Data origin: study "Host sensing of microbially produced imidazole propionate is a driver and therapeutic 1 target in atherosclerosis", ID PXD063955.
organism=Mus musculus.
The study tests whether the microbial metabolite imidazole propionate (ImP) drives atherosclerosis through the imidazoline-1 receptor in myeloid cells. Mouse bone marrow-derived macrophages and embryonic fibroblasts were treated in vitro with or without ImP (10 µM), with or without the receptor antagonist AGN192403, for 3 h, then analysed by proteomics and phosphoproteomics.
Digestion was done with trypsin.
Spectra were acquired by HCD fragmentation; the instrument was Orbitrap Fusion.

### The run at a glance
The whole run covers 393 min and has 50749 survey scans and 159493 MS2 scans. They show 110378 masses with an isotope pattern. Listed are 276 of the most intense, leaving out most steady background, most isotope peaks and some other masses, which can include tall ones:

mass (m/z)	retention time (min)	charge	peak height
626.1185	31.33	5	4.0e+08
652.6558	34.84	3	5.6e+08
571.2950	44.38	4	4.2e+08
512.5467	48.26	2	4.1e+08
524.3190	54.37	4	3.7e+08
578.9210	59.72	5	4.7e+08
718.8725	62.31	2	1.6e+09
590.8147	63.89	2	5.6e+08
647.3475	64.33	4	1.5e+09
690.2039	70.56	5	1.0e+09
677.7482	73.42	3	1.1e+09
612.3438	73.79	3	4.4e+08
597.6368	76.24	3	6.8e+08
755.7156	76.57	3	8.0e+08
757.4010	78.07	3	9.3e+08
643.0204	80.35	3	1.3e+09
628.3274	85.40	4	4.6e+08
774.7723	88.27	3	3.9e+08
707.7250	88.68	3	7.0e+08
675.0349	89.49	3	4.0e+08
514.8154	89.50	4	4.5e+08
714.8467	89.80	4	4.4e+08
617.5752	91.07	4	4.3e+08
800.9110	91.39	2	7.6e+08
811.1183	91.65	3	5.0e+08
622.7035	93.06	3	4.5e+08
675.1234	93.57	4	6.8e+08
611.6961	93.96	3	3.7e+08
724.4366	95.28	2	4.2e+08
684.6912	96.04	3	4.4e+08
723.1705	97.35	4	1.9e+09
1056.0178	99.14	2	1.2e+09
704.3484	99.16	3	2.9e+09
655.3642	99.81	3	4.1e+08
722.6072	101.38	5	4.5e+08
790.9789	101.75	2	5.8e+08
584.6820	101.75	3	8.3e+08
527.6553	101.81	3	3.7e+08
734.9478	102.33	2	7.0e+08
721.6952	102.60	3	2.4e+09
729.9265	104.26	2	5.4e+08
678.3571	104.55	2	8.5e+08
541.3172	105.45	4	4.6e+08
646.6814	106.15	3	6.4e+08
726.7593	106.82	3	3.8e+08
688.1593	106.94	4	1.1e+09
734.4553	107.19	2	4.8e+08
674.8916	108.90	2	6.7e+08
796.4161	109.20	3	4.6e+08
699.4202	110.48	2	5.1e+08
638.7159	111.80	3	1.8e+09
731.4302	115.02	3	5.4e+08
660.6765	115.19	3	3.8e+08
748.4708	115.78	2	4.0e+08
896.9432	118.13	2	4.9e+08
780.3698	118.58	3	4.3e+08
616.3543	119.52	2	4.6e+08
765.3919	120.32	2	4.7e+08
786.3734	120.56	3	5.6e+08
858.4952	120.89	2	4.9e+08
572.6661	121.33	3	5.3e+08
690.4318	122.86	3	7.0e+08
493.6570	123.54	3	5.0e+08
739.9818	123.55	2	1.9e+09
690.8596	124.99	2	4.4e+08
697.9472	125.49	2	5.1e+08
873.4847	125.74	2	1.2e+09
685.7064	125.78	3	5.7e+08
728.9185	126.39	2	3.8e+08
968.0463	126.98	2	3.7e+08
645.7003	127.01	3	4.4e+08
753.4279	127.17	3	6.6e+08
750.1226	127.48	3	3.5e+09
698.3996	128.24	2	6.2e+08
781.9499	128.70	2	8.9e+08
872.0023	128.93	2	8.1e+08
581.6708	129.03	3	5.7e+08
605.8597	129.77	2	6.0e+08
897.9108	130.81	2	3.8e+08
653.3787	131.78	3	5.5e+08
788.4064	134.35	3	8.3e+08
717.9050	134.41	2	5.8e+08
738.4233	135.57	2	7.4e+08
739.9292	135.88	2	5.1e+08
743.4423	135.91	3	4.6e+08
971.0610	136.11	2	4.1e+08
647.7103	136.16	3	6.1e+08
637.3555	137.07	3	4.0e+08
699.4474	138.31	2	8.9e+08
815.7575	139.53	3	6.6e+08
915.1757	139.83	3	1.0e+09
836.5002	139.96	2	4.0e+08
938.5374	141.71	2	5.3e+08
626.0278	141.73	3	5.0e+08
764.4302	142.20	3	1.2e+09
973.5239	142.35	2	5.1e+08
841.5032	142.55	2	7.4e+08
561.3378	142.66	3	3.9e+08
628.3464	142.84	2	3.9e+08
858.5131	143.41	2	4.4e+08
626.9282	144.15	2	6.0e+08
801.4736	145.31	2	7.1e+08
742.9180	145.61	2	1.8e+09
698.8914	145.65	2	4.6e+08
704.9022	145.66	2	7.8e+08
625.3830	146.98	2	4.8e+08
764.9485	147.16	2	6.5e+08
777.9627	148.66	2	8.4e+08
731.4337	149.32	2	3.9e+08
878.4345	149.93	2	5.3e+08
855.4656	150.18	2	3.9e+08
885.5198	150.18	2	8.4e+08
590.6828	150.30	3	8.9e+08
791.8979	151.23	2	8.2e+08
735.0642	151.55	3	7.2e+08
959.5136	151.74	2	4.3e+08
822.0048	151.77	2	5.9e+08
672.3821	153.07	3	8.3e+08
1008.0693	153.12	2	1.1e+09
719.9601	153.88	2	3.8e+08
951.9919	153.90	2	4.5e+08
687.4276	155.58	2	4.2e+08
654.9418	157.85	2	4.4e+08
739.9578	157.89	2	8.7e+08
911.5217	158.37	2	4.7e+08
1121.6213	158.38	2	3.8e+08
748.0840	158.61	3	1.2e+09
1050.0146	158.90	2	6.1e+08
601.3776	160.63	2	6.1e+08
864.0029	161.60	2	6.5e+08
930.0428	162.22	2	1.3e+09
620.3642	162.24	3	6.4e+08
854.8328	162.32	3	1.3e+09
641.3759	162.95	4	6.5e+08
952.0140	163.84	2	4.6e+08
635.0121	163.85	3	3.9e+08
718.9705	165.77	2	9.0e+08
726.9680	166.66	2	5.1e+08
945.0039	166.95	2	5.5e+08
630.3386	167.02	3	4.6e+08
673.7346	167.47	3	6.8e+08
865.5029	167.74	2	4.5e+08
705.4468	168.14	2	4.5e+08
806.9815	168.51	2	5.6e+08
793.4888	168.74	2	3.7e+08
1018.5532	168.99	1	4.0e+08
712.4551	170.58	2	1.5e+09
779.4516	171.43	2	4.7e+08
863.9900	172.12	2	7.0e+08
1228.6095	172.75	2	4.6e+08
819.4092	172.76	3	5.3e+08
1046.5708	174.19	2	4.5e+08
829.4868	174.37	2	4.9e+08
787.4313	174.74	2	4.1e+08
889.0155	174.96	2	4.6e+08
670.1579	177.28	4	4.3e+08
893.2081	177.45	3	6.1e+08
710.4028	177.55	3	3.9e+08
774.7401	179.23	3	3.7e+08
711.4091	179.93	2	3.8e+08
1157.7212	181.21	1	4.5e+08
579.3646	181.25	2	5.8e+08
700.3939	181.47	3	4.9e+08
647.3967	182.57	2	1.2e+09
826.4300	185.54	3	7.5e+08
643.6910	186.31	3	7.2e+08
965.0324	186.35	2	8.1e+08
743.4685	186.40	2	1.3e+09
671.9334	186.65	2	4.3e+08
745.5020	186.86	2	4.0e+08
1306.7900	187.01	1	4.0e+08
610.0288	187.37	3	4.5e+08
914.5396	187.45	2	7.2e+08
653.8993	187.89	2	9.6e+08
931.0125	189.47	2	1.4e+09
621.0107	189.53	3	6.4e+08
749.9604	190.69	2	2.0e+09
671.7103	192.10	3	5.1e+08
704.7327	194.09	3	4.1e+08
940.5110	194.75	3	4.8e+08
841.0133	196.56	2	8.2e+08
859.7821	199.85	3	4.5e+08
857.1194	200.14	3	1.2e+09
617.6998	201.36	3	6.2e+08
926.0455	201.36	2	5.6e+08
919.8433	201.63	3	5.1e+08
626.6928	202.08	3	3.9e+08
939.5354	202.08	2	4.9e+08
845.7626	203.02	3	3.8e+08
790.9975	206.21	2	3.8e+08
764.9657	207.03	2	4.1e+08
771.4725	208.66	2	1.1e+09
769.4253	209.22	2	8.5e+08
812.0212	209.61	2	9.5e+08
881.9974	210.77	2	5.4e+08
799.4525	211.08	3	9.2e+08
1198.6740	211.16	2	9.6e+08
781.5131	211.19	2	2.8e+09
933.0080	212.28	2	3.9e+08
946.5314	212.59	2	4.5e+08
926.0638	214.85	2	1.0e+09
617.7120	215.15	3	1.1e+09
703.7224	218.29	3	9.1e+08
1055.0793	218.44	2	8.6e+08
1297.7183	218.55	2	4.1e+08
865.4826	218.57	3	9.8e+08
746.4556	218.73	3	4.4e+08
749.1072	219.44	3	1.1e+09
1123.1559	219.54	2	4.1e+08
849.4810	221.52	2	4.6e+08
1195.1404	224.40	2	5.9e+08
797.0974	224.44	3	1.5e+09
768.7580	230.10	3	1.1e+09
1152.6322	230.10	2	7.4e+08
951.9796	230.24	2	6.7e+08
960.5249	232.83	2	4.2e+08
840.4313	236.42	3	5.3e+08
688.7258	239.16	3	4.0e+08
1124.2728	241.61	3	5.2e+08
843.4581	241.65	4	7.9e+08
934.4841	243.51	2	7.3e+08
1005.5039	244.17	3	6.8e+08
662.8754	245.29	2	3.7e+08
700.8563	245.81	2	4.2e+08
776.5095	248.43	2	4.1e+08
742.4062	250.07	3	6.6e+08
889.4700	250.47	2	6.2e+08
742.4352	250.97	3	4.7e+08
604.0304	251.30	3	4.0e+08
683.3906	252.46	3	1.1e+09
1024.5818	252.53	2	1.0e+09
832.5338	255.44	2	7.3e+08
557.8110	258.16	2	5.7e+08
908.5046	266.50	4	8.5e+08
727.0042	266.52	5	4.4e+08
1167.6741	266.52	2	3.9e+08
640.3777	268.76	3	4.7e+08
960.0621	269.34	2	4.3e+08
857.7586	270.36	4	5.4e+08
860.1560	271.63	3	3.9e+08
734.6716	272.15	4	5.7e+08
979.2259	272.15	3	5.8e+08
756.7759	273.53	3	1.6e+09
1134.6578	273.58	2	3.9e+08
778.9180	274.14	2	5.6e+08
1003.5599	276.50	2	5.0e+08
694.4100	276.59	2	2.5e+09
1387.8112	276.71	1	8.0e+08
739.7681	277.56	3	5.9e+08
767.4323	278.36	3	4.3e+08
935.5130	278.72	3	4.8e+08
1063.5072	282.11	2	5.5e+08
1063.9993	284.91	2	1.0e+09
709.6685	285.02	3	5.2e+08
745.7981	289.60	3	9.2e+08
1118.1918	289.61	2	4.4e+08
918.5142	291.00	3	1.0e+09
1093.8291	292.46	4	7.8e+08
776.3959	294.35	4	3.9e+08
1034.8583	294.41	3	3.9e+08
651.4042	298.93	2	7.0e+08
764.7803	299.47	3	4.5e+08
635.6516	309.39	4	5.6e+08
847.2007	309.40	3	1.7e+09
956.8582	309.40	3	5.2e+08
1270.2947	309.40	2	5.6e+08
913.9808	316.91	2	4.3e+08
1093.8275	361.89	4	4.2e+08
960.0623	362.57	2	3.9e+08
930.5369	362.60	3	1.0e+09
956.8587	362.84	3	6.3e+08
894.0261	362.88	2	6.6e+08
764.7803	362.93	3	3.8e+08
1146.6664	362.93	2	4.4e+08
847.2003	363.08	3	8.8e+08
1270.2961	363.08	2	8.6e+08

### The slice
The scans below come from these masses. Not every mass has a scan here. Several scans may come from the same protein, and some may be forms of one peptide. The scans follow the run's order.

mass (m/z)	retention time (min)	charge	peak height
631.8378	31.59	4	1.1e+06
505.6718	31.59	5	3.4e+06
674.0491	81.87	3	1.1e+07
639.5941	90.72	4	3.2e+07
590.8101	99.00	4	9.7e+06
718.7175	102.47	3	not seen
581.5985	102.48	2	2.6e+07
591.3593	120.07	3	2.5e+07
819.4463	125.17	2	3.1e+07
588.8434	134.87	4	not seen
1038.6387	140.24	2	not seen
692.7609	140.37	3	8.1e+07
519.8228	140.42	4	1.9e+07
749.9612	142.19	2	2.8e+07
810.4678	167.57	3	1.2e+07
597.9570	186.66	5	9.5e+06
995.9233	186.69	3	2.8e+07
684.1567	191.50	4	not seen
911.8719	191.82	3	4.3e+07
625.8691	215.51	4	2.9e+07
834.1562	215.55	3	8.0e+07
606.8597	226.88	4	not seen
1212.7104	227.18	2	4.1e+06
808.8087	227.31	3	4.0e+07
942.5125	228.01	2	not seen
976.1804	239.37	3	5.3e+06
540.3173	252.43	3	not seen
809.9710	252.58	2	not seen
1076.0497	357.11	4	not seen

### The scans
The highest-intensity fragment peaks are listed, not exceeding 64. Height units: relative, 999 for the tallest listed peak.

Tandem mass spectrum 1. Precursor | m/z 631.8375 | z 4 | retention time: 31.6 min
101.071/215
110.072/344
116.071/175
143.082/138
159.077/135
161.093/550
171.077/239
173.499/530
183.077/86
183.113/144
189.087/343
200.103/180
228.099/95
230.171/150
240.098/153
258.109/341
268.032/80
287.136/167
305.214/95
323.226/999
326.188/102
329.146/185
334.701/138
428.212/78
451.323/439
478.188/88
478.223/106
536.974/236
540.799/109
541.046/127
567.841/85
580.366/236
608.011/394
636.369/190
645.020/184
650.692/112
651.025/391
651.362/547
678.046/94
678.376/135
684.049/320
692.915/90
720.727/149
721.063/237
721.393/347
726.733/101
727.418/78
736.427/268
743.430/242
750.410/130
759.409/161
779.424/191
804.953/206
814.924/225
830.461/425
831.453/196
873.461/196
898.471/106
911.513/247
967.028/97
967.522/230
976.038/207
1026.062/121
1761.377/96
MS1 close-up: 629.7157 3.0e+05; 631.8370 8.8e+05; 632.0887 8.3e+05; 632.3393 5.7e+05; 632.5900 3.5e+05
Rank 1: (+304.21)-TSSAQVEGGVHSLHSYEK(+304.21) (firm, 99%)
Identified fragments: 101.071 -> imm Q | 110.072 -> imm H | 287.136 -> SAQ internal | 305.214 -> whole tag | 451.323 -> y1 | 580.366 -> y2 | 651.362 -> b4 | 743.430 -> y3 | 750.410 -> y11-H2O++ | 759.409 -> y11++ | 779.424 -> b5 | 814.924 -> y12-H2O++ | 830.461 -> y4 | 873.461 -> y13++ | 967.522 -> y5

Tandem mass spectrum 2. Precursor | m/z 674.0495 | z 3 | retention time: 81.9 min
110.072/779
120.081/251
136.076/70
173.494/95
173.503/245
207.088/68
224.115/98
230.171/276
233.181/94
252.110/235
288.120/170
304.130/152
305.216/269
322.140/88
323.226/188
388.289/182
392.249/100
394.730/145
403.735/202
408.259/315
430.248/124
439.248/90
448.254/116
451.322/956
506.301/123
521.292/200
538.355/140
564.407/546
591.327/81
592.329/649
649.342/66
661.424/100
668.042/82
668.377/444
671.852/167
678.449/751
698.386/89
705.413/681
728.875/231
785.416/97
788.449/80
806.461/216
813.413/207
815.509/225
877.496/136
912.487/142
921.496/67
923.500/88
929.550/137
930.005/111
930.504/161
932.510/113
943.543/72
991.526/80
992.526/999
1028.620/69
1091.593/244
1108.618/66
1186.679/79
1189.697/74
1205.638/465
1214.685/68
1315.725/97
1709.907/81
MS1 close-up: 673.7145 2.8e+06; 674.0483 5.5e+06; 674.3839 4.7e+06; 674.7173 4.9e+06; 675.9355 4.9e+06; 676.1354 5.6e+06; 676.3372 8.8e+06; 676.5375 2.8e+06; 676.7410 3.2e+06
Rank 1: (+304.21)-SEAITADVNHNLK(+304.21) (firm, 99%)
Identified fragments: 110.072 -> imm H | 224.115 -> NH-CO internal | 252.110 -> NH internal | 288.120 -> TAD internal | 305.216 -> whole tag | 392.249 -> b1 | 408.259 -> y4++ | 451.322 -> y1 | 506.301 -> y6-NH3++ | 521.292 -> b2 | 564.407 -> y2 | 592.329 -> b3 | 661.424 -> y3-NH3 | 668.042 -> p-H2O+++ | 668.377 -> p-NH3+++ | 671.852 -> b10++ | 678.449 -> y3 | 705.413 -> b4 | 728.875 -> b11++ | 785.416 -> b12++ | 788.449 -> b5-H2O | 806.461 -> b5 | 815.509 -> y4 | 877.496 -> b6 | 929.550 -> y5 | 992.526 -> b7 | 1028.620 -> y6 | 1091.593 -> b8 | 1205.638 -> b9 | 1214.685 -> y8 | 1315.725 -> y9

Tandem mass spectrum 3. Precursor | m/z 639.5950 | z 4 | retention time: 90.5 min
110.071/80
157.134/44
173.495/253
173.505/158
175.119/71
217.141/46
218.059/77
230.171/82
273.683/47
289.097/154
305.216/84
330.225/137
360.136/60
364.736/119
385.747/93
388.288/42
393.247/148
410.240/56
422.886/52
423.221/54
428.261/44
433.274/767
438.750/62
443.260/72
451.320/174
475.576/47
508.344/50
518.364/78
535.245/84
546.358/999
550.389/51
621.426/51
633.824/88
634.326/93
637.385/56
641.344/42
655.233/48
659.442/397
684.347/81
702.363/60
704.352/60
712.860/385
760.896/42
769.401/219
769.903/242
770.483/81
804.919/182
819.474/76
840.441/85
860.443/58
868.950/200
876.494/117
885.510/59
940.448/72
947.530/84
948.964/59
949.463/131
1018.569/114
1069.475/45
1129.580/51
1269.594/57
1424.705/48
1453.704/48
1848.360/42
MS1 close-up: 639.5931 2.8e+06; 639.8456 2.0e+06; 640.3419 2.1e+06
Rank 1: (+304.21)-QLLC(+57.02)GAAIGTHEDDK(+304.21)YR (firm, 99%)
Identified fragments: 110.071 -> imm H | 175.119 -> y1 | 218.059 -> C(+57.02)G internal | 289.097 -> C(+57.02)GA internal | 305.216 -> whole tag | 360.136 -> C(+57.02)GAA internal | 385.747 -> y3++ | 422.886 -> y7+++ | 423.221 -> y7+++ 13C | 433.274 -> b1 | 443.260 -> y4++ | 475.576 -> y9+++ | 518.364 -> a2 | 546.358 -> b2 | 633.824 -> y7++ | 634.326 -> y7++ 13C | 659.442 -> b3 | 684.347 -> y8++ | 704.352 -> y9-NH3++ | 712.860 -> y9++ | 769.401 -> y10++ | 769.903 -> b12-NH3++ | 770.483 -> y3 | 804.919 -> y11++ | 819.474 -> b4 | 840.441 -> y12++ | 860.443 -> y13-NH3++ | 868.950 -> y13++ | 876.494 -> b5 | 885.510 -> y4 | 940.448 -> y14-NH3++ | 947.530 -> b6 | 948.964 -> y14++ | 949.463 -> y14++ 13C | 1018.569 -> b7 | 1129.580 -> y6 | 1424.705 -> y9

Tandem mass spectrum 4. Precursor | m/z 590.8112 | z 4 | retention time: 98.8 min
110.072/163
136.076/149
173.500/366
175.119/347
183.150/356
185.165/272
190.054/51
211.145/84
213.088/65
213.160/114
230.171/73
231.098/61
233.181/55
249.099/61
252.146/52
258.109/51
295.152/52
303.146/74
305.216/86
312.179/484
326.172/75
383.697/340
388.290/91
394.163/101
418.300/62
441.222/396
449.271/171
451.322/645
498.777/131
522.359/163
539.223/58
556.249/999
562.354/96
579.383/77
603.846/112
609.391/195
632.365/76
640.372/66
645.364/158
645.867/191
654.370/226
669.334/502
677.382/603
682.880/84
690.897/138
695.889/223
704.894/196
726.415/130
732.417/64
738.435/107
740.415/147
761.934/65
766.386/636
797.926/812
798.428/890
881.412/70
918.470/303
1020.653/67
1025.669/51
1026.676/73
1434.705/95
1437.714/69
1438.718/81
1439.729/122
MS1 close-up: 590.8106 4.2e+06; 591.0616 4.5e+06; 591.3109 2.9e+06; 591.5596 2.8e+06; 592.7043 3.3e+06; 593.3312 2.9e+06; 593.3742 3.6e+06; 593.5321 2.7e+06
Rank 1: (+304.21)-GSLDYRPLTTADPIDEHR (firm, 99%)
Identified fragments: 110.072 -> imm H | 136.076 -> imm Y | 175.119 -> y1 | 183.150 -> PL-CO internal | 211.145 -> PL internal | 213.088 -> DP internal | 295.152 -> y2-NH3 | 305.216 -> whole tag | 312.179 -> y2 | 326.172 -> DPI internal | 383.697 -> y6++ | 441.222 -> y3 | 449.271 -> b2 | 498.777 -> b6++ | 539.223 -> y4-NH3 | 556.249 -> y4 | 562.354 -> b3 | 603.846 -> b8++ | 645.364 -> b9-H2O++ | 645.867 -> b9-H2O++ 13C | 654.370 -> b9++ | 669.334 -> y5 | 677.382 -> b4 | 695.889 -> b10-H2O++ | 704.894 -> b10++ | 740.415 -> b11++ | 766.386 -> y6 | 797.926 -> b12++ | 798.428 -> b12++ 13C | 881.412 -> y7

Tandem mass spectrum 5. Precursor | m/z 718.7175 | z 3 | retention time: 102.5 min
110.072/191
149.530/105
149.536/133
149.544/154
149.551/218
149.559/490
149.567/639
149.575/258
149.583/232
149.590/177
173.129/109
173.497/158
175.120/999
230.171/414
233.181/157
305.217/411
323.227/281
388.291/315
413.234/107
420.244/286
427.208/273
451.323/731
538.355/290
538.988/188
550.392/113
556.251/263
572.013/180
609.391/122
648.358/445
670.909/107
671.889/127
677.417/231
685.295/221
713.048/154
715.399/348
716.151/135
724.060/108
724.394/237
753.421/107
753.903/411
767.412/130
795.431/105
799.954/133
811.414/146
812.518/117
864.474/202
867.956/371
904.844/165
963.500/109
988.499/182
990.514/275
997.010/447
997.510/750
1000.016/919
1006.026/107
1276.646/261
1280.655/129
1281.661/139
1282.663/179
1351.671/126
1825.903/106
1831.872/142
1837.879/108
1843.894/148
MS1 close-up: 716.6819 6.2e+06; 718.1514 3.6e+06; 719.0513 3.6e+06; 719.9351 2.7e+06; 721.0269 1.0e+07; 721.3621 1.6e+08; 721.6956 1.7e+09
Rank 1: (+304.21)-DIDFLK(+304.21)EEEHDR (firm, 99%)
Identified fragments: 110.072 -> imm H | 175.120 -> y1 | 305.217 -> whole tag | 420.244 -> b1 | 427.208 -> y3 | 556.251 -> y4 | 648.358 -> b3 | 670.909 -> b6++ | 685.295 -> y5 | 713.048 -> p-NH3+++ | 753.903 -> y9++ | 795.431 -> b4 | 799.954 -> b8++ | 811.414 -> y10++ | 864.474 -> b9++ | 867.956 -> y11++ | 990.514 -> b11++

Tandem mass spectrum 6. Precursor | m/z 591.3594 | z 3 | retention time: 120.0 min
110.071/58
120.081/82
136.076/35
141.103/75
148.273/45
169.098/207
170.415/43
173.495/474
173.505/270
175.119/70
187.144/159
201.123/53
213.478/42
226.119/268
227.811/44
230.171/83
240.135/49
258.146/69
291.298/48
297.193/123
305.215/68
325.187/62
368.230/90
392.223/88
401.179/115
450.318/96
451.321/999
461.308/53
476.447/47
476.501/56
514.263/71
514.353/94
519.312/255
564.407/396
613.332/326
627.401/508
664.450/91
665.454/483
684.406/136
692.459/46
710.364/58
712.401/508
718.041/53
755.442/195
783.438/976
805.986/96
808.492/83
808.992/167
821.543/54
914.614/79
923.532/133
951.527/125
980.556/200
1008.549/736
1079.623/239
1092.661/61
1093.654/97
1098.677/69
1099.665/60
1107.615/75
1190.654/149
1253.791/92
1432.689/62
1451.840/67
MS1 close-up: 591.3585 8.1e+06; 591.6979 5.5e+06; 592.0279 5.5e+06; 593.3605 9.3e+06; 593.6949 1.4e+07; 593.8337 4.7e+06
Rank 1: REDLVVAPAGVTLK(+304.21) (firm, 99%)
Identified fragments: 141.103 -> AP-CO internal | 169.098 -> AP internal | 201.123 -> VT internal | 226.119 -> PAG internal | 240.135 -> APA internal | 258.146 -> GVT internal | 305.215 -> whole tag | 325.187 -> PAGV internal | 392.223 -> b7++ | 401.179 -> b3 | 451.321 -> y1 | 514.263 -> b4 | 564.407 -> y2 | 613.332 -> b5 | 665.454 -> y3 | 684.406 -> a6 | 712.401 -> b6 | 755.442 -> a7 | 783.438 -> b7 | 808.492 -> y13++ | 821.543 -> y5 | 923.532 -> a9 | 951.527 -> b9 | 980.556 -> a10 | 1008.549 -> b10 | 1079.623 -> a11 | 1107.615 -> b11 | 1190.654 -> b12-H2O

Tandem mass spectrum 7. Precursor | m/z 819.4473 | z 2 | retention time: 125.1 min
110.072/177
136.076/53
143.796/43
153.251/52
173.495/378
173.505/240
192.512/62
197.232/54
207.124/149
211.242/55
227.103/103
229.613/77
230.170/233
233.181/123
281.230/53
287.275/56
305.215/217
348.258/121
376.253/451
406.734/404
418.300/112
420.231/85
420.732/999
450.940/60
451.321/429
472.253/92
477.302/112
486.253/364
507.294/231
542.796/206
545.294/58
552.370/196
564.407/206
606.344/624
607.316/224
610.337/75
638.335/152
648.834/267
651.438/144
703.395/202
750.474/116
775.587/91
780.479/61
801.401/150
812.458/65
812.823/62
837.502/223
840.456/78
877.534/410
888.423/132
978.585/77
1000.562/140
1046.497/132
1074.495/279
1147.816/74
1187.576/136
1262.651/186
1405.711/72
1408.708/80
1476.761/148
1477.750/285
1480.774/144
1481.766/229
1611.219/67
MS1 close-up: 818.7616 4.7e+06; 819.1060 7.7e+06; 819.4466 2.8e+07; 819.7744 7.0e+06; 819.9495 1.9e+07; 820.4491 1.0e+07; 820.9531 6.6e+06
Rank 1: (+304.21)-AMMYSGELK(+304.21) (firm, 99%)
Identified fragments: 136.076 -> imm Y | 305.215 -> whole tag | 348.258 -> a1 | 376.253 -> b1 | 451.321 -> y1 | 507.294 -> b2 | 564.407 -> y2 | 610.337 -> a3 | 638.335 -> b3 | 750.474 -> y4 | 801.401 -> b4 | 837.502 -> y5 | 888.423 -> b5 | 1000.562 -> y6 | 1046.497 -> a7 | 1074.495 -> b7 | 1187.576 -> b8 | 1262.651 -> y8
Likely co-fragmented peptide: (+304.21)-ATEPHMLETYTPEVTK(+304.21) (3+, m/z 819.10): 477.302 -> b2 | 552.370 -> y2 | 606.344 -> b3 | 651.438 -> y3 | 703.395 -> b4 | 780.479 -> y4 | 840.456 -> b5 | 877.534 -> y5 | 978.585 -> y6

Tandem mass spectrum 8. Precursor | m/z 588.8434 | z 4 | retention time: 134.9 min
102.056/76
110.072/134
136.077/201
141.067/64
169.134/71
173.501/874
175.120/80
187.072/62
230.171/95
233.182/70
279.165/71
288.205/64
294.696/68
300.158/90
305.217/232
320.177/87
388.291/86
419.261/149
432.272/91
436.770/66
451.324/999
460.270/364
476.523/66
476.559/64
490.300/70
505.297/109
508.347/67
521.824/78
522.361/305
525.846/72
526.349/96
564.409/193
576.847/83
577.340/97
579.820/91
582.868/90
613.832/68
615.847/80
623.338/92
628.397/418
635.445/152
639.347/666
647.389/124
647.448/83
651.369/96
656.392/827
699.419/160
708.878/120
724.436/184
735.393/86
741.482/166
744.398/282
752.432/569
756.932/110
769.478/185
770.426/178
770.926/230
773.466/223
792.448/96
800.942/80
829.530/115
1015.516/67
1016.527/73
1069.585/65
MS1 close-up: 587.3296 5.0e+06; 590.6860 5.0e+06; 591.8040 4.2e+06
Rank 1: RFGVPVIADGGIQNVGHIAK(+304.21) (firm, 99%)
Identified fragments: 110.072 -> imm H | 279.165 -> b5++ | 300.158 -> IAD internal | 305.217 -> whole tag | 432.272 -> a4 | 451.324 -> y1 | 460.270 -> b4 | 521.824 -> y7++ | 522.361 -> y2 | 577.340 -> y8-NH3++ | 628.397 -> a6 | 635.445 -> y3 | 656.392 -> b6 | 699.419 -> y11++ | 741.482 -> a7 | 756.932 -> y12++ | 769.478 -> b7 | 792.448 -> y13++ | 829.530 -> y5 | 1069.585 -> b11

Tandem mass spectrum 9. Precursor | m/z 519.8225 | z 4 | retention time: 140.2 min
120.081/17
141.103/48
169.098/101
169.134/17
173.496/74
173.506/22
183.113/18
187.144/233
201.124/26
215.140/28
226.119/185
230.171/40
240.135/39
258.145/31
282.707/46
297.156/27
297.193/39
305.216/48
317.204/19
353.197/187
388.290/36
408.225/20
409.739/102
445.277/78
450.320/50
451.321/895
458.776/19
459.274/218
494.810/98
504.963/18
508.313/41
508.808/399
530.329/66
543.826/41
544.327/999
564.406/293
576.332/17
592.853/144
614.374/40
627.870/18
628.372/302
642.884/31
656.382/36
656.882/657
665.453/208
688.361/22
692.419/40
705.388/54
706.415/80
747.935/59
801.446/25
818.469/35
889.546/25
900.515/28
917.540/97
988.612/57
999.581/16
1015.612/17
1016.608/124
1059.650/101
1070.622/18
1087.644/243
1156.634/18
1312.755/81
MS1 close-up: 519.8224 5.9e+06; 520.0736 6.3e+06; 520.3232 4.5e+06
Relative to scan 6, this peptide measures about 304.20 Da heavier. The peaks in common include that scan's y1, y2 and y3. Moved by the same mass: scan 6's b3 to 705.388, b4 to 818.469, b5 to 917.540, b6 to 1016.608, b7 to 1087.644.
Rank 1: (+304.21)-REDLVVAPAGVTLK(+304.21) (firm, 99%)
Identified fragments: 141.103 -> AP-CO internal | 169.098 -> AP internal | 183.113 -> VT-H2O internal | 187.144 -> TL-CO internal | 201.124 -> VT internal | 215.140 -> TL internal | 226.119 -> PAG internal | 240.135 -> APA internal | 258.145 -> GVT internal | 282.707 -> y2++ | 297.156 -> APAG internal | 305.216 -> whole tag | 353.197 -> b3++ | 409.739 -> b4++ | 451.321 -> y1 | 459.274 -> b5++ | 508.808 -> b6++ | 544.327 -> b7++ | 564.406 -> y2 | 592.853 -> b8++ | 628.372 -> b9++ | 656.882 -> b10++ | 665.453 -> y3 | 688.361 -> b3-NH3 | 705.388 -> b3 | 706.415 -> b11++ | 747.935 -> b12-H2O++ | 801.446 -> b4-NH3 | 818.469 -> b4 | 889.546 -> a5 | 900.515 -> b5-NH3 | 917.540 -> b5 | 988.612 -> a6 | 999.581 -> b6-NH3 | 1016.608 -> b6 | 1059.650 -> a7 | 1070.622 -> b7-NH3 | 1087.644 -> b7 | 1312.755 -> b10

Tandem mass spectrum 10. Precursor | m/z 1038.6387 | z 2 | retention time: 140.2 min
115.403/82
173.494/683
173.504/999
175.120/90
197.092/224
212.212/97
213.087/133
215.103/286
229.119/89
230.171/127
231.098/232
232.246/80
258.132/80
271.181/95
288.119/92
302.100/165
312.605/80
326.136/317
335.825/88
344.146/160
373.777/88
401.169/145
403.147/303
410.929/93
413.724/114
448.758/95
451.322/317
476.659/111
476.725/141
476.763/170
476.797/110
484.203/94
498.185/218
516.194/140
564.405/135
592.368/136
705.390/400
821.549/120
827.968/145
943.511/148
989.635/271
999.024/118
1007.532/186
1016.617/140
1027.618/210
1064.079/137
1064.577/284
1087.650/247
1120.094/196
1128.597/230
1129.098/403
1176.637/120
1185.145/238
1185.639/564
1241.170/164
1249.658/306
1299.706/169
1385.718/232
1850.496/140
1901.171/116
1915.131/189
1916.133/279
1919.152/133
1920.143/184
The same neutral mass as scan 9, in a different charge state and at about the same time. Recurring here: scan 9's b3, b6, b7, y1 and y2.
Rank 1: (+304.21)-REDLVVAPAGVTLK(+304.21) (good, 90%)
Identified fragments: 451.322 -> y1 | 564.405 -> y2 | 705.390 -> b3 | 821.549 -> y5 | 989.635 -> y7 | 1016.617 -> b6 | 1087.650 -> b7

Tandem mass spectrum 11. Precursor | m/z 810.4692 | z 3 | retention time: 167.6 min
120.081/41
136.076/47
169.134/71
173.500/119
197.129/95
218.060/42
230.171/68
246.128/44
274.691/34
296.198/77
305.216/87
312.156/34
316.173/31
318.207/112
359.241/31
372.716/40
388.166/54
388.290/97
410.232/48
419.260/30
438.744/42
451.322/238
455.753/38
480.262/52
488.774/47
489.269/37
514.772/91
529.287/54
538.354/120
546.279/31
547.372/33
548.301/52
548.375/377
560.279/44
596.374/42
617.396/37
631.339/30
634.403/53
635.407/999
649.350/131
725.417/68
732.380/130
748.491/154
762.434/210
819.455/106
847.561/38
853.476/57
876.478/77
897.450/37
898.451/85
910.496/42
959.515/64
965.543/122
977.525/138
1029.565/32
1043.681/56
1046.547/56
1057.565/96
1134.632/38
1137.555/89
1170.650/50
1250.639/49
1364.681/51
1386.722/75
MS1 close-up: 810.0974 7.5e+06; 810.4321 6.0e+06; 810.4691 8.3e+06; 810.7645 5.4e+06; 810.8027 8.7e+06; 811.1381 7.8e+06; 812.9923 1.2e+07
Rank 1: K(+304.21)YEQGFITDPVVLSPK(+304.21) (good, 95%)
Identified fragments: 120.081 -> imm F | 136.076 -> imm Y | 169.134 -> PV-CO internal | 197.129 -> PV internal | 274.691 -> y2++ | 296.198 -> PVV internal | 305.216 -> whole tag | 312.156 -> DPV internal | 318.207 -> y3++ | 451.322 -> y1 | 455.753 -> b5++ | 529.287 -> b6++ | 548.375 -> y2 | 596.374 -> b2 | 617.396 -> y3-H2O | 635.407 -> y3 | 725.417 -> b3 | 748.491 -> y4 | 847.561 -> y5 | 853.476 -> b4 | 910.496 -> b5 | 1043.681 -> y7 | 1057.565 -> b6 | 1170.650 -> b7 | 1386.722 -> b9

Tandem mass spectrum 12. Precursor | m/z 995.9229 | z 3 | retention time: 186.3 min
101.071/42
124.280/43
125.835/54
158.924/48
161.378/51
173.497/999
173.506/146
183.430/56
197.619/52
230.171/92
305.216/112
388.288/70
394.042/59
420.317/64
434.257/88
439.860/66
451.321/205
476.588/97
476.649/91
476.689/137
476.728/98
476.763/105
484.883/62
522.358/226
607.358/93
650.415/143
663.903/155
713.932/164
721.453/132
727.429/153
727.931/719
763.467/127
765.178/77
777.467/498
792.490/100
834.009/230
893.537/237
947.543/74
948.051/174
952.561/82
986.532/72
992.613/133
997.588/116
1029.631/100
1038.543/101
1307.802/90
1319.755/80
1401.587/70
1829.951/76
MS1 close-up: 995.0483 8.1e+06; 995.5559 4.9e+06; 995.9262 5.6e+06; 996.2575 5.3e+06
Rank 1: (+304.21)-EK(+304.21)YPSLQVIGGNVVTAAQAK(+304.21) (firm, 99%)
Identified fragments: 101.071 -> imm Q | 305.216 -> whole tag | 434.257 -> b1 | 451.321 -> y1 | 522.358 -> y2 | 607.358 -> b5++ | 650.415 -> y3 | 663.903 -> b6++ | 721.453 -> y4 | 727.931 -> b7++ | 777.467 -> b8++ | 792.490 -> y5 | 834.009 -> b9++ | 893.537 -> y6 | 948.051 -> b12++ | 992.613 -> y7 | 997.588 -> b13++ | 1029.631 -> b3 | 1319.755 -> y11

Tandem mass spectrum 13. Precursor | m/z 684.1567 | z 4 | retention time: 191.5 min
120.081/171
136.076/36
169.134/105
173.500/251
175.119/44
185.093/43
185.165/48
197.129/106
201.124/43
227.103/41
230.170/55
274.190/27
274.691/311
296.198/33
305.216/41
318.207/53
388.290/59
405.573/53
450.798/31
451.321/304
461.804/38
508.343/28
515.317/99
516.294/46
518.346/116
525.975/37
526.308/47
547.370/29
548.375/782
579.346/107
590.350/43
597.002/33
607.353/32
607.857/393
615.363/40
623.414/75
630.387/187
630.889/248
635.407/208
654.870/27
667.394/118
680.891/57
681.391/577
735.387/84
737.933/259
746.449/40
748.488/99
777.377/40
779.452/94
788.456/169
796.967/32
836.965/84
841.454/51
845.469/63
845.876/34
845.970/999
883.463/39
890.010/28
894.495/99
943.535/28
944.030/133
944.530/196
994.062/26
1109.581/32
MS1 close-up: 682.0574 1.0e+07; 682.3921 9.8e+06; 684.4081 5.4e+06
Against scan 11, the neutral mass is about 304.21 Da heavier. Shared peaks include that scan's y1, y2, y2++, y3, y3++ and y4. Moved by the same mass, divided by the ion's charge: that scan's b5++ to 607.857, b6++ to 681.391.
Rank 1: (+304.21)-K(+304.21)YEQGFITDPVVLSPK(+304.21) (firm, 99%)
Identified fragments: 120.081 -> imm F | 136.076 -> imm Y | 169.134 -> PV-CO internal | 185.093 -> SP internal | 197.129 -> PV internal | 201.124 -> LS internal | 274.691 -> y2++ | 296.198 -> PVV internal | 305.216 -> whole tag | 318.207 -> y3++ | 450.798 -> b2++ | 451.321 -> y1 | 515.317 -> b3++ | 548.375 -> y2 | 579.346 -> b4++ | 607.857 -> b5++ | 630.387 -> y9++ | 630.889 -> y9++ 13C | 635.407 -> y3 | 681.391 -> b6++ | 737.933 -> b7++ | 748.488 -> y4 | 779.452 -> b8-H2O++ | 788.456 -> b8++ | 836.965 -> b9-H2O++ | 845.970 -> b9++ | 894.495 -> b10++ | 944.030 -> b11++ | 944.530 -> b11++ 13C

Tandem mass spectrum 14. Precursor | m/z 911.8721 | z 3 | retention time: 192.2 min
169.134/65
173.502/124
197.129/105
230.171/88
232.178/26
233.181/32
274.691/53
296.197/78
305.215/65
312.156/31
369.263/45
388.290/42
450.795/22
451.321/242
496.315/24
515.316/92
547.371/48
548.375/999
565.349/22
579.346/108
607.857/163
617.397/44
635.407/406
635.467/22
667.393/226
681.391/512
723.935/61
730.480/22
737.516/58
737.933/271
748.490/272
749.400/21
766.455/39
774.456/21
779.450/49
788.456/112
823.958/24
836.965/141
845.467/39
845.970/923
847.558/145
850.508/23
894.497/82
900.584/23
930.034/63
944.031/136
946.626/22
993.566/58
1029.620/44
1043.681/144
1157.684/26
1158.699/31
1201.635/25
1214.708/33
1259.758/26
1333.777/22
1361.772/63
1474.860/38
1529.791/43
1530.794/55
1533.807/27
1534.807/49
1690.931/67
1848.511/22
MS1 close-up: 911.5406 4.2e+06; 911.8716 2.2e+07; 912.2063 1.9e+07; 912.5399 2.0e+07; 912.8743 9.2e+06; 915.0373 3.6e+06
Same neutral mass as scan 13, in a different charge state. Recurring here: that scan's b9++, b10++, b11++, y1, y2, y2++, y3 and y4.
Rank 1: (+304.21)-K(+304.21)YEQGFITDPVVLSPK(+304.21) (firm, 99%)
Identified fragments: 169.134 -> PV-CO internal | 197.129 -> PV internal | 274.691 -> y2++ | 296.197 -> PVV internal | 305.215 -> whole tag | 312.156 -> DPV internal | 369.263 -> b1++ | 450.795 -> b2++ | 451.321 -> y1 | 496.315 -> PVVLS internal | 515.316 -> b3++ | 548.375 -> y2 | 579.346 -> b4++ | 607.857 -> b5++ | 617.397 -> y3-H2O | 635.407 -> y3 | 681.391 -> b6++ | 730.480 -> y4-H2O | 737.516 -> b1 | 737.933 -> b7++ | 748.490 -> y4 | 779.450 -> b8-H2O++ | 788.456 -> b8++ | 836.965 -> b9-H2O++ | 845.970 -> b9++ | 847.558 -> y5 | 894.497 -> b10++ | 900.584 -> b2 | 944.031 -> b11++ | 946.626 -> y6 | 993.566 -> b12++ | 1029.620 -> b3 | 1043.681 -> y7 | 1157.684 -> b4 | 1158.699 -> y8 | 1214.708 -> b5 | 1259.758 -> y9 | 1333.777 -> a6 | 1361.772 -> b6 | 1474.860 -> b7 | 1690.931 -> b9

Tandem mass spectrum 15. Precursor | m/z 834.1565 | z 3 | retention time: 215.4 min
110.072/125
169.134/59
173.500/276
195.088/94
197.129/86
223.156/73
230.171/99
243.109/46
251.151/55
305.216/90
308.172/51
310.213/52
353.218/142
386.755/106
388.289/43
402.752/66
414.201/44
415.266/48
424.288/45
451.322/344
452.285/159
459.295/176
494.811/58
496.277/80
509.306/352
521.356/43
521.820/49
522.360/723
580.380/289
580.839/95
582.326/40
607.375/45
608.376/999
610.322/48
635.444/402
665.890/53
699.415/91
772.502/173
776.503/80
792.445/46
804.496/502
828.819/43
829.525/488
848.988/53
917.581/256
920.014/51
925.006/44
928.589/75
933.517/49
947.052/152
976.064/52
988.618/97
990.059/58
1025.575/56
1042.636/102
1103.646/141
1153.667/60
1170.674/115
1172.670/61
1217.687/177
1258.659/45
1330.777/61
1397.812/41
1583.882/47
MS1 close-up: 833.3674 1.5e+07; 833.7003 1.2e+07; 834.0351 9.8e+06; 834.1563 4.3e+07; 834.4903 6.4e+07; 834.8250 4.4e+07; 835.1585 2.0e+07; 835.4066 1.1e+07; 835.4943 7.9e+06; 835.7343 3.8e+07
Compared with scan 8, this peptide measures about 148.10 Da heavier. Shared peaks include that scan's y1, y2, y3, y5, y7++, y11++ and y13++. Moved by the same mass: scan 8's b4 to 608.376 (b3 here), b6 to 804.496 (b5 here), b7 to 917.581 (b6 here), b11 to 1217.687 (b10 here).
Rank 1: (+304.21)-FGVPVIADGGIQNVGHIAK(+304.21) (firm, 99%)
Identified fragments: 110.072 -> imm H | 169.134 -> VP-CO internal | 195.088 -> GH internal | 197.129 -> VP internal | 223.156 -> HI-CO internal | 243.109 -> QN internal | 251.151 -> HI internal | 305.216 -> whole tag | 308.172 -> GHI internal | 310.213 -> PVI internal | 353.218 -> GVPV internal | 386.755 -> y4++ | 415.266 -> y5++ | 424.288 -> a1 | 451.322 -> y1 | 452.285 -> b1 | 496.277 -> PVIAD internal | 509.306 -> b2 | 521.820 -> y7++ | 522.360 -> y2 | 580.380 -> a3 | 608.376 -> b3 | 635.444 -> y3 | 699.415 -> y11++ | 772.502 -> y4 | 776.503 -> a5 | 792.445 -> y13++ | 804.496 -> b5 | 829.525 -> y5 | 848.988 -> y14++ | 917.581 -> b6 | 925.006 -> b16-NH3++ | 928.589 -> y6 | 933.517 -> b16++ | 947.052 -> y16++ | 988.618 -> b7 | 990.059 -> b17++ | 1025.575 -> b18++ | 1042.636 -> y7 | 1103.646 -> b8 | 1153.667 -> y8-NH3 | 1217.687 -> b10 | 1330.777 -> b11 | 1397.812 -> y11 | 1583.882 -> y13

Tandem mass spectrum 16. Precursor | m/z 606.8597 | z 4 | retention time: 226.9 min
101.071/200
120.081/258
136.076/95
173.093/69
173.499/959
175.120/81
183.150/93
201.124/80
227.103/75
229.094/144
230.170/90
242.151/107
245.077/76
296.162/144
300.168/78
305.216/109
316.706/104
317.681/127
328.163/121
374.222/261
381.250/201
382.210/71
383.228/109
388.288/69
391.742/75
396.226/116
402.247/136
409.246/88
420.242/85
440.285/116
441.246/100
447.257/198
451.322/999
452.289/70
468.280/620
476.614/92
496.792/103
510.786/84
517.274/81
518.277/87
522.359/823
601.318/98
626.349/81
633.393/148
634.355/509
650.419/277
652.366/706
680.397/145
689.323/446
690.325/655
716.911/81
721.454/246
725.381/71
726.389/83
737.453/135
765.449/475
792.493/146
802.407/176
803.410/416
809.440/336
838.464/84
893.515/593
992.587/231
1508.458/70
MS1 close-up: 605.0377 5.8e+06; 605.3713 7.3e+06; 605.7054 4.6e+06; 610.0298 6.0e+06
Against scan 12, this peptide measures about 561.34 Da lighter. Recurring here: scan 12's y1, y2, y3, y4 and y5.
Rank 1: (+304.21)-YPSLQVIGGNVVTAAQAK(+304.21) (firm, 99%)
Identified fragments: 101.071 -> imm Q | 136.076 -> imm Y | 173.093 -> TA internal | 201.124 -> SL internal | 229.094 -> GGN internal | 242.151 -> LQ internal | 305.216 -> whole tag | 328.163 -> GGNV internal | 440.285 -> a1 | 451.322 -> y1 | 468.280 -> b1 | 522.359 -> y2 | 633.393 -> y3-NH3 | 634.355 -> b3-H2O | 650.419 -> y3 | 652.366 -> b3 | 721.454 -> y4 | 737.453 -> a4 | 765.449 -> b4 | 792.493 -> y5 | 893.515 -> b5 | 992.587 -> b6

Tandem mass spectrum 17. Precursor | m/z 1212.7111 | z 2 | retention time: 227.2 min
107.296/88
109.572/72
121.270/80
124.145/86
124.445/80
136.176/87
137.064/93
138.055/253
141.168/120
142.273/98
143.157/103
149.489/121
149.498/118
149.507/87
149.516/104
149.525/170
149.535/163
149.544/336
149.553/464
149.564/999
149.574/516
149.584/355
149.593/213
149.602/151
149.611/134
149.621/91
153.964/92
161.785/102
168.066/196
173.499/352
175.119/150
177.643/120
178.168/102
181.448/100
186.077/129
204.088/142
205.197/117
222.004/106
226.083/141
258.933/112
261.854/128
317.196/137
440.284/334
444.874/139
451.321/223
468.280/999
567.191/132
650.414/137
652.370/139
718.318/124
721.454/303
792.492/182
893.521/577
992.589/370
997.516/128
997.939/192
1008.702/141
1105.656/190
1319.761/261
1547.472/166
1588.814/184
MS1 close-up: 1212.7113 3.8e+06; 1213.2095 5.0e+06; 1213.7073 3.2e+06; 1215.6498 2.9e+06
The same neutral mass as scan 16, at another charge and at about the same time. Recurring here: that scan's b1, b3, b5, b6, y1, y3, y4 and y5.
Rank 1: (+304.21)-YPSLQVIGGNVVTAAQAK(+304.21) (firm, 99%)
Identified fragments: 440.284 -> a1 | 451.321 -> y1 | 468.280 -> b1 | 650.414 -> y3 | 652.370 -> b3 | 721.454 -> y4 | 792.492 -> y5 | 893.521 -> b5 | 992.589 -> b6 | 1105.656 -> b7 | 1319.761 -> y11

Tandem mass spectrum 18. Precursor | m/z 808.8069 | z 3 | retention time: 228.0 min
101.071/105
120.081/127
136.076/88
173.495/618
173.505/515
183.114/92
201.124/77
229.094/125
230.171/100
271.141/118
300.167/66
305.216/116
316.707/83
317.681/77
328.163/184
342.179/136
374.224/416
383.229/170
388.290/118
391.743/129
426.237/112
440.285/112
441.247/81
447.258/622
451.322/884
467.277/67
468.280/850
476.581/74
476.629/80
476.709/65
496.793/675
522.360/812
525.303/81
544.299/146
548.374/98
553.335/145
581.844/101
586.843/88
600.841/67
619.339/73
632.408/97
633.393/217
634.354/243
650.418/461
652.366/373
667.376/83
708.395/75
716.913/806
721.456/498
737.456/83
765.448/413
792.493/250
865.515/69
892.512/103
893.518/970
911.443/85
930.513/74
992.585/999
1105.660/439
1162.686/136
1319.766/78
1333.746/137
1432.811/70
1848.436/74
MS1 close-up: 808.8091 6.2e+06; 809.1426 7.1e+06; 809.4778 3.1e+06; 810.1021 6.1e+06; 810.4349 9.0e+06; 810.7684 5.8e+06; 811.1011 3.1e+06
The same neutral mass as scan 17, in a different charge state. Shared peaks include scan 17's b5, b6, b7, y1, y3, y4, y5 and y11.
Rank 1: (+304.21)-YPSLQVIGGNVVTAAQAK(+304.21) (firm, 99%)
Identified fragments: 101.071 -> imm Q | 136.076 -> imm Y | 183.114 -> SL-H2O internal | 201.124 -> SL internal | 229.094 -> GGN internal | 271.141 -> GNV internal | 305.216 -> whole tag | 328.163 -> GGNV internal | 342.179 -> IGGN internal | 426.237 -> PSLQ internal | 440.285 -> a1 | 451.322 -> y1 | 468.280 -> b1 | 522.360 -> y2 | 525.303 -> PSLQV internal | 632.408 -> y3-H2O | 633.393 -> y3-NH3 | 634.354 -> b3-H2O | 650.418 -> y3 | 652.366 -> b3 | 721.456 -> y4 | 737.456 -> a4 | 765.448 -> b4 | 792.493 -> y5 | 865.515 -> a5 | 893.518 -> b5 | 992.585 -> b6 | 1105.660 -> b7 | 1162.686 -> b8 | 1319.766 -> y11 | 1333.746 -> b10 | 1432.811 -> b11

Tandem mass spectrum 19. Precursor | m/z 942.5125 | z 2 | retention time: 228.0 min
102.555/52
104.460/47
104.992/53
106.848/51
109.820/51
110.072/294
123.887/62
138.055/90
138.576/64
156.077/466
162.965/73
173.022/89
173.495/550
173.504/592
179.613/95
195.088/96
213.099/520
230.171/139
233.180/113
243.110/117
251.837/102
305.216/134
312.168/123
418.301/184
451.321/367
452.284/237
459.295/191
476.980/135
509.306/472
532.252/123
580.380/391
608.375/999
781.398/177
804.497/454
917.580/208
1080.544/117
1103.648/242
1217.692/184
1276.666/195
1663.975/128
Compared with scan 15, the neutral mass is about 616.44 Da lighter. Shared peaks include that scan's b1, b2, b3, b5, b6, b8 and b10.
Rank 1: (+304.21)-FGVPVIADGGIQNVGH (good, 90%)
Identified fragments: 110.072 -> imm H | 156.077 -> y1 | 195.088 -> y2-H2O | 213.099 -> y2 | 243.110 -> QN internal | 305.216 -> whole tag | 312.168 -> y3 | 452.284 -> b1 | 509.306 -> b2 | 580.380 -> a3 | 608.375 -> b3 | 781.398 -> y8 | 804.497 -> b5 | 917.580 -> b6 | 1080.544 -> y11 | 1103.648 -> b8 | 1217.692 -> b10 | 1276.666 -> y13

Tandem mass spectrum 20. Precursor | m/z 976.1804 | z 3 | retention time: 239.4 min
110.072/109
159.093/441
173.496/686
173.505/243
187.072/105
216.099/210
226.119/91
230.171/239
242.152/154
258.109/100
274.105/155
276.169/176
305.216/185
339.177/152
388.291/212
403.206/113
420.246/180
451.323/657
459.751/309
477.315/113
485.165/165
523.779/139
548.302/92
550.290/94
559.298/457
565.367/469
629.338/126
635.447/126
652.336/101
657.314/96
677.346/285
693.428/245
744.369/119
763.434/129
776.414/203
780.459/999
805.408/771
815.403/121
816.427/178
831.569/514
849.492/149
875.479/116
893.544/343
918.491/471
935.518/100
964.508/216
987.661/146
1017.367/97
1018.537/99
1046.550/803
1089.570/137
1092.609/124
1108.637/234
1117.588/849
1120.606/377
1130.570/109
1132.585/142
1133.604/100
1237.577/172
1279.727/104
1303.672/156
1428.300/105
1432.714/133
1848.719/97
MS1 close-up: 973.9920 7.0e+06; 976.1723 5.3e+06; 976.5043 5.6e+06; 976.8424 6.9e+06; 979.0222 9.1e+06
Rank 1: (+304.21)-DQEQLQAWESEGLSQISQNK(+304.21) (good, 90%)
Identified fragments: 159.093 -> imm W | 187.072 -> EG internal | 216.099 -> SQ internal | 242.152 -> QL internal | 258.109 -> QE internal | 274.105 -> SEG internal | 305.216 -> whole tag | 420.246 -> b1 | 451.323 -> y1 | 548.302 -> b2 | 565.367 -> y2 | 677.346 -> b3 | 693.428 -> y3 | 763.434 -> y4-NH3 | 780.459 -> y4 | 805.408 -> b4 | 893.544 -> y5 | 918.491 -> b5 | 1046.550 -> b6 | 1108.637 -> y7 | 1117.588 -> b7 | 1303.672 -> b8 | 1432.714 -> b9
Likely co-fragmented peptide: (+304.21)-ASC(+57.02)LLDGVPVALK(+304.21) (2+, m/z 976.08): 635.447 -> y3 | 831.569 -> y5 | 849.492 -> b5 | 987.661 -> y7 | 1120.606 -> b8

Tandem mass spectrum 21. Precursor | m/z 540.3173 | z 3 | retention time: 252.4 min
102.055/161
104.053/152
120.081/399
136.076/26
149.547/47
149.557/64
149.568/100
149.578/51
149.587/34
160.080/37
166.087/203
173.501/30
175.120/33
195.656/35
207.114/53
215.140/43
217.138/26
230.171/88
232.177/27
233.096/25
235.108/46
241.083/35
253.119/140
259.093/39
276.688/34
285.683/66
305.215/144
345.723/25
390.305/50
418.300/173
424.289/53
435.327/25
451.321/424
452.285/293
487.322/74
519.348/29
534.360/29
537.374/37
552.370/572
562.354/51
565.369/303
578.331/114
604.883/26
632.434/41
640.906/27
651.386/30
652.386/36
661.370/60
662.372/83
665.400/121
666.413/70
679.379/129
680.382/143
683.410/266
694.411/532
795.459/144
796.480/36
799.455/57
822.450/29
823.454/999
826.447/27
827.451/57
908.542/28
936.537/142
Rank 1: (+304.21)-FLEEIMTK(+304.21) (firm, 99%)
Identified fragments: 102.055 -> imm E | 104.053 -> imm M | 120.081 -> imm F | 233.096 -> MT internal | 241.083 -> EE-H2O internal | 259.093 -> EE internal | 276.688 -> y2++ | 305.215 -> whole tag | 424.289 -> a1 | 451.321 -> y1 | 452.285 -> b1 | 534.360 -> y2-H2O | 537.374 -> a2 | 552.370 -> y2 | 565.369 -> b2 | 665.400 -> y3-H2O | 666.413 -> a3 | 683.410 -> y3 | 694.411 -> b3 | 795.459 -> a4 | 823.454 -> b4 | 908.542 -> a5 | 936.537 -> b5

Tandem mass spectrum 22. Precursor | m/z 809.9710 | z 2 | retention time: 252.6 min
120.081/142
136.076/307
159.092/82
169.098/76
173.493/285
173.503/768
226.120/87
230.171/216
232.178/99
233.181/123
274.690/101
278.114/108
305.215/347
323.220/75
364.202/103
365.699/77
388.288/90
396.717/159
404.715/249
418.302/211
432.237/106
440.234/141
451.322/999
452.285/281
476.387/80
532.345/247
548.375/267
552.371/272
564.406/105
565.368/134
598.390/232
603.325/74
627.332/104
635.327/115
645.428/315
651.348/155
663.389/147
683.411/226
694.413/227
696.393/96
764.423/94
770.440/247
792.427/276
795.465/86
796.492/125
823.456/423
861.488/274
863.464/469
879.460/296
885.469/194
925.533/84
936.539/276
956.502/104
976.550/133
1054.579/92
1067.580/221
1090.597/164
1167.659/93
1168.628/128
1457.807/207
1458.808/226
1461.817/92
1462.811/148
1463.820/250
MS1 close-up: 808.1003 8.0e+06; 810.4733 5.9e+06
Same neutral mass as scan 21, at another charge and at about the same time. The peaks in common include that scan's b1, b2, b3, b4, b5, y1, y2 and y3.
Rank 1: (+304.21)-FLEEIMTK(+304.21) (firm, 99%)
Identified fragments: 120.081 -> imm F | 305.215 -> whole tag | 451.322 -> y1 | 452.285 -> b1 | 552.371 -> y2 | 565.368 -> b2 | 683.411 -> y3 | 694.413 -> b3 | 795.465 -> a4 | 796.492 -> y4 | 823.456 -> b4 | 925.533 -> y5 | 936.539 -> b5 | 1054.579 -> y6 | 1067.580 -> b6 | 1167.659 -> y7 | 1168.628 -> b7
Likely co-fragmented peptide: (+304.21)-LNM(+15.99)EAINYMAADGDFK(+304.21) (3+, m/z 809.74): 532.345 -> b2 | 598.390 -> y2 | 770.440 -> y4 | 879.460 -> b5 | 885.469 -> y5 | 956.502 -> y6

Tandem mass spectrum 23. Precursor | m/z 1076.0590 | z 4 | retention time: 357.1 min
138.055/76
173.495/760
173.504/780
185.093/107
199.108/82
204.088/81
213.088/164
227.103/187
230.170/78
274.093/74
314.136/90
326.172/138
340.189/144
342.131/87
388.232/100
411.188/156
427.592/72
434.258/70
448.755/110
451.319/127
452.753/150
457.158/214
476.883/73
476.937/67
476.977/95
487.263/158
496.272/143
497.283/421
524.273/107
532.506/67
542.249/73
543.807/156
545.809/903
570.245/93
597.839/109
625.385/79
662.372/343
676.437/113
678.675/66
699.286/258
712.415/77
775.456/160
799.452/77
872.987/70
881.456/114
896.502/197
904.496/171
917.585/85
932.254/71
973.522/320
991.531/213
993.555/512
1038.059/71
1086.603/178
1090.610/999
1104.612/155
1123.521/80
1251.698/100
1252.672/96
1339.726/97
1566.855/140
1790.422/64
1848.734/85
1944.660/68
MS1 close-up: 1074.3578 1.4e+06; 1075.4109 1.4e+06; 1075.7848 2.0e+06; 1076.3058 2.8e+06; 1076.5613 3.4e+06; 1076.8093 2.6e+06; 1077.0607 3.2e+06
Rank 1: (+304.21)-EIDLESIFSLNPDLVPDEDIEPSPELPPPSSSSK(+304.21) (good, 90%)
Identified fragments: 185.093 -> PS internal | 199.108 -> EP-CO internal | 213.088 -> PD internal | 227.103 -> EP internal | 314.136 -> EPS internal | 326.172 -> PDL internal | 340.189 -> IEP internal | 342.131 -> PDE internal | 411.188 -> EPSP internal | 434.258 -> b1 | 448.755 -> y6++ | 451.319 -> y1 | 457.158 -> PDED internal | 497.283 -> y7++ | 524.273 -> PSPEL internal | 545.809 -> y8++ | 570.245 -> PDEDI internal | 625.385 -> y3 | 662.372 -> b3 | 699.286 -> PDEDIE internal | 712.415 -> y4 | 775.456 -> b4 | 799.452 -> y5 | 896.502 -> y6 | 904.496 -> b5 | 973.522 -> b6-H2O | 991.531 -> b6 | 993.555 -> y7 | 1086.603 -> b7-H2O | 1090.610 -> y8 | 1104.612 -> b7

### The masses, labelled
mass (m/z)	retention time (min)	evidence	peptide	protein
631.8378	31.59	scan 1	(+304.21)-TSSAQVEGGVHSLHSYEK(+304.21)	Impdh2
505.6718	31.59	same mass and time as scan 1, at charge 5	(+304.21)-TSSAQVEGGVHSLHSYEK(+304.21)	Impdh2
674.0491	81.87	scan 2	(+304.21)-SEAITADVNHNLK(+304.21)	Uap1
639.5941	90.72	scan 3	(+304.21)-QLLC(+57.02)GAAIGTHEDDK(+304.21)YR	Impdh2
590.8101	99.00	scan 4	(+304.21)-GSLDYRPLTTADPIDEHR	Kif2a
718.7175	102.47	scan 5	(+304.21)-DIDFLK(+304.21)EEEHDR	Impdh2
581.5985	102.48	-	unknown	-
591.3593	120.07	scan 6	REDLVVAPAGVTLK(+304.21)	Impdh2
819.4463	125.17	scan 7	(+304.21)-AMMYSGELK(+304.21)	Impdh2
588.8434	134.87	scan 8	RFGVPVIADGGIQNVGHIAK(+304.21)	Impdh2
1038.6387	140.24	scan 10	(+304.21)-REDLVVAPAGVTLK(+304.21)	Impdh2
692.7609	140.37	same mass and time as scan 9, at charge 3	(+304.21)-REDLVVAPAGVTLK(+304.21)	Impdh2
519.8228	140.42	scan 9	(+304.21)-REDLVVAPAGVTLK(+304.21)	Impdh2
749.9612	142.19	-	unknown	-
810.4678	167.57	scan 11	K(+304.21)YEQGFITDPVVLSPK(+304.21)	Impdh2
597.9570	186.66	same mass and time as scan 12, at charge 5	(+304.21)-EK(+304.21)YPSLQVIGGNVVTAAQAK(+304.21)	Impdh2
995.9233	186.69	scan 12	(+304.21)-EK(+304.21)YPSLQVIGGNVVTAAQAK(+304.21)	Impdh2
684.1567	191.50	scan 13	(+304.21)-K(+304.21)YEQGFITDPVVLSPK(+304.21)	Impdh2
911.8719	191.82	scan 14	(+304.21)-K(+304.21)YEQGFITDPVVLSPK(+304.21)	Impdh2
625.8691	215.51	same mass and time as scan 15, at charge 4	(+304.21)-FGVPVIADGGIQNVGHIAK(+304.21)	Impdh2
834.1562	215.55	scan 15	(+304.21)-FGVPVIADGGIQNVGHIAK(+304.21)	Impdh2
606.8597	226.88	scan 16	(+304.21)-YPSLQVIGGNVVTAAQAK(+304.21)	Impdh2
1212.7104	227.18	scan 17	(+304.21)-YPSLQVIGGNVVTAAQAK(+304.21)	Impdh2
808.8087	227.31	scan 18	(+304.21)-YPSLQVIGGNVVTAAQAK(+304.21)	Impdh2
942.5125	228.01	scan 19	(+304.21)-FGVPVIADGGIQNVGH	Impdh2
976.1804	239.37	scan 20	(+304.21)-DQEQLQAWESEGLSQISQNK(+304.21)	Uap1
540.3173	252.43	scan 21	(+304.21)-FLEEIMTK(+304.21)	Impdh2
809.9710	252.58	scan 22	(+304.21)-FLEEIMTK(+304.21)	Impdh2
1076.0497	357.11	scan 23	(+304.21)-EIDLESIFSLNPDLVPDEDIEPSPELPPPSSSSK(+304.21)	Kif2a

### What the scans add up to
- Scans 1, 3, 5, 6, 7, 8, 9, 10, 11, 12, 13, 14, 15, 16, 17, 18, 19, 21 and 22: 12 peptides of Inosine-5'-monophosphate dehydrogenase 2 (Impdh2, P24547). These scans cover residues 109-124, 162-195, 243-259, 292-311, 356-375, 481-489 and 494-511 of its 514 residues.
- Scans 2 and 20: 2 peptides of UDP-N-acetylhexosamine pyrophosphorylase (Uap1, Q91YN5). These scans cover residues 83-102 and 460-472 of its 522 residues.
- Scans 4 and 23: 2 peptides of Kinesin-like protein KIF2A (Kif2a, P28740). These scans cover residues 53-86 and 205-222 of its 705 residues.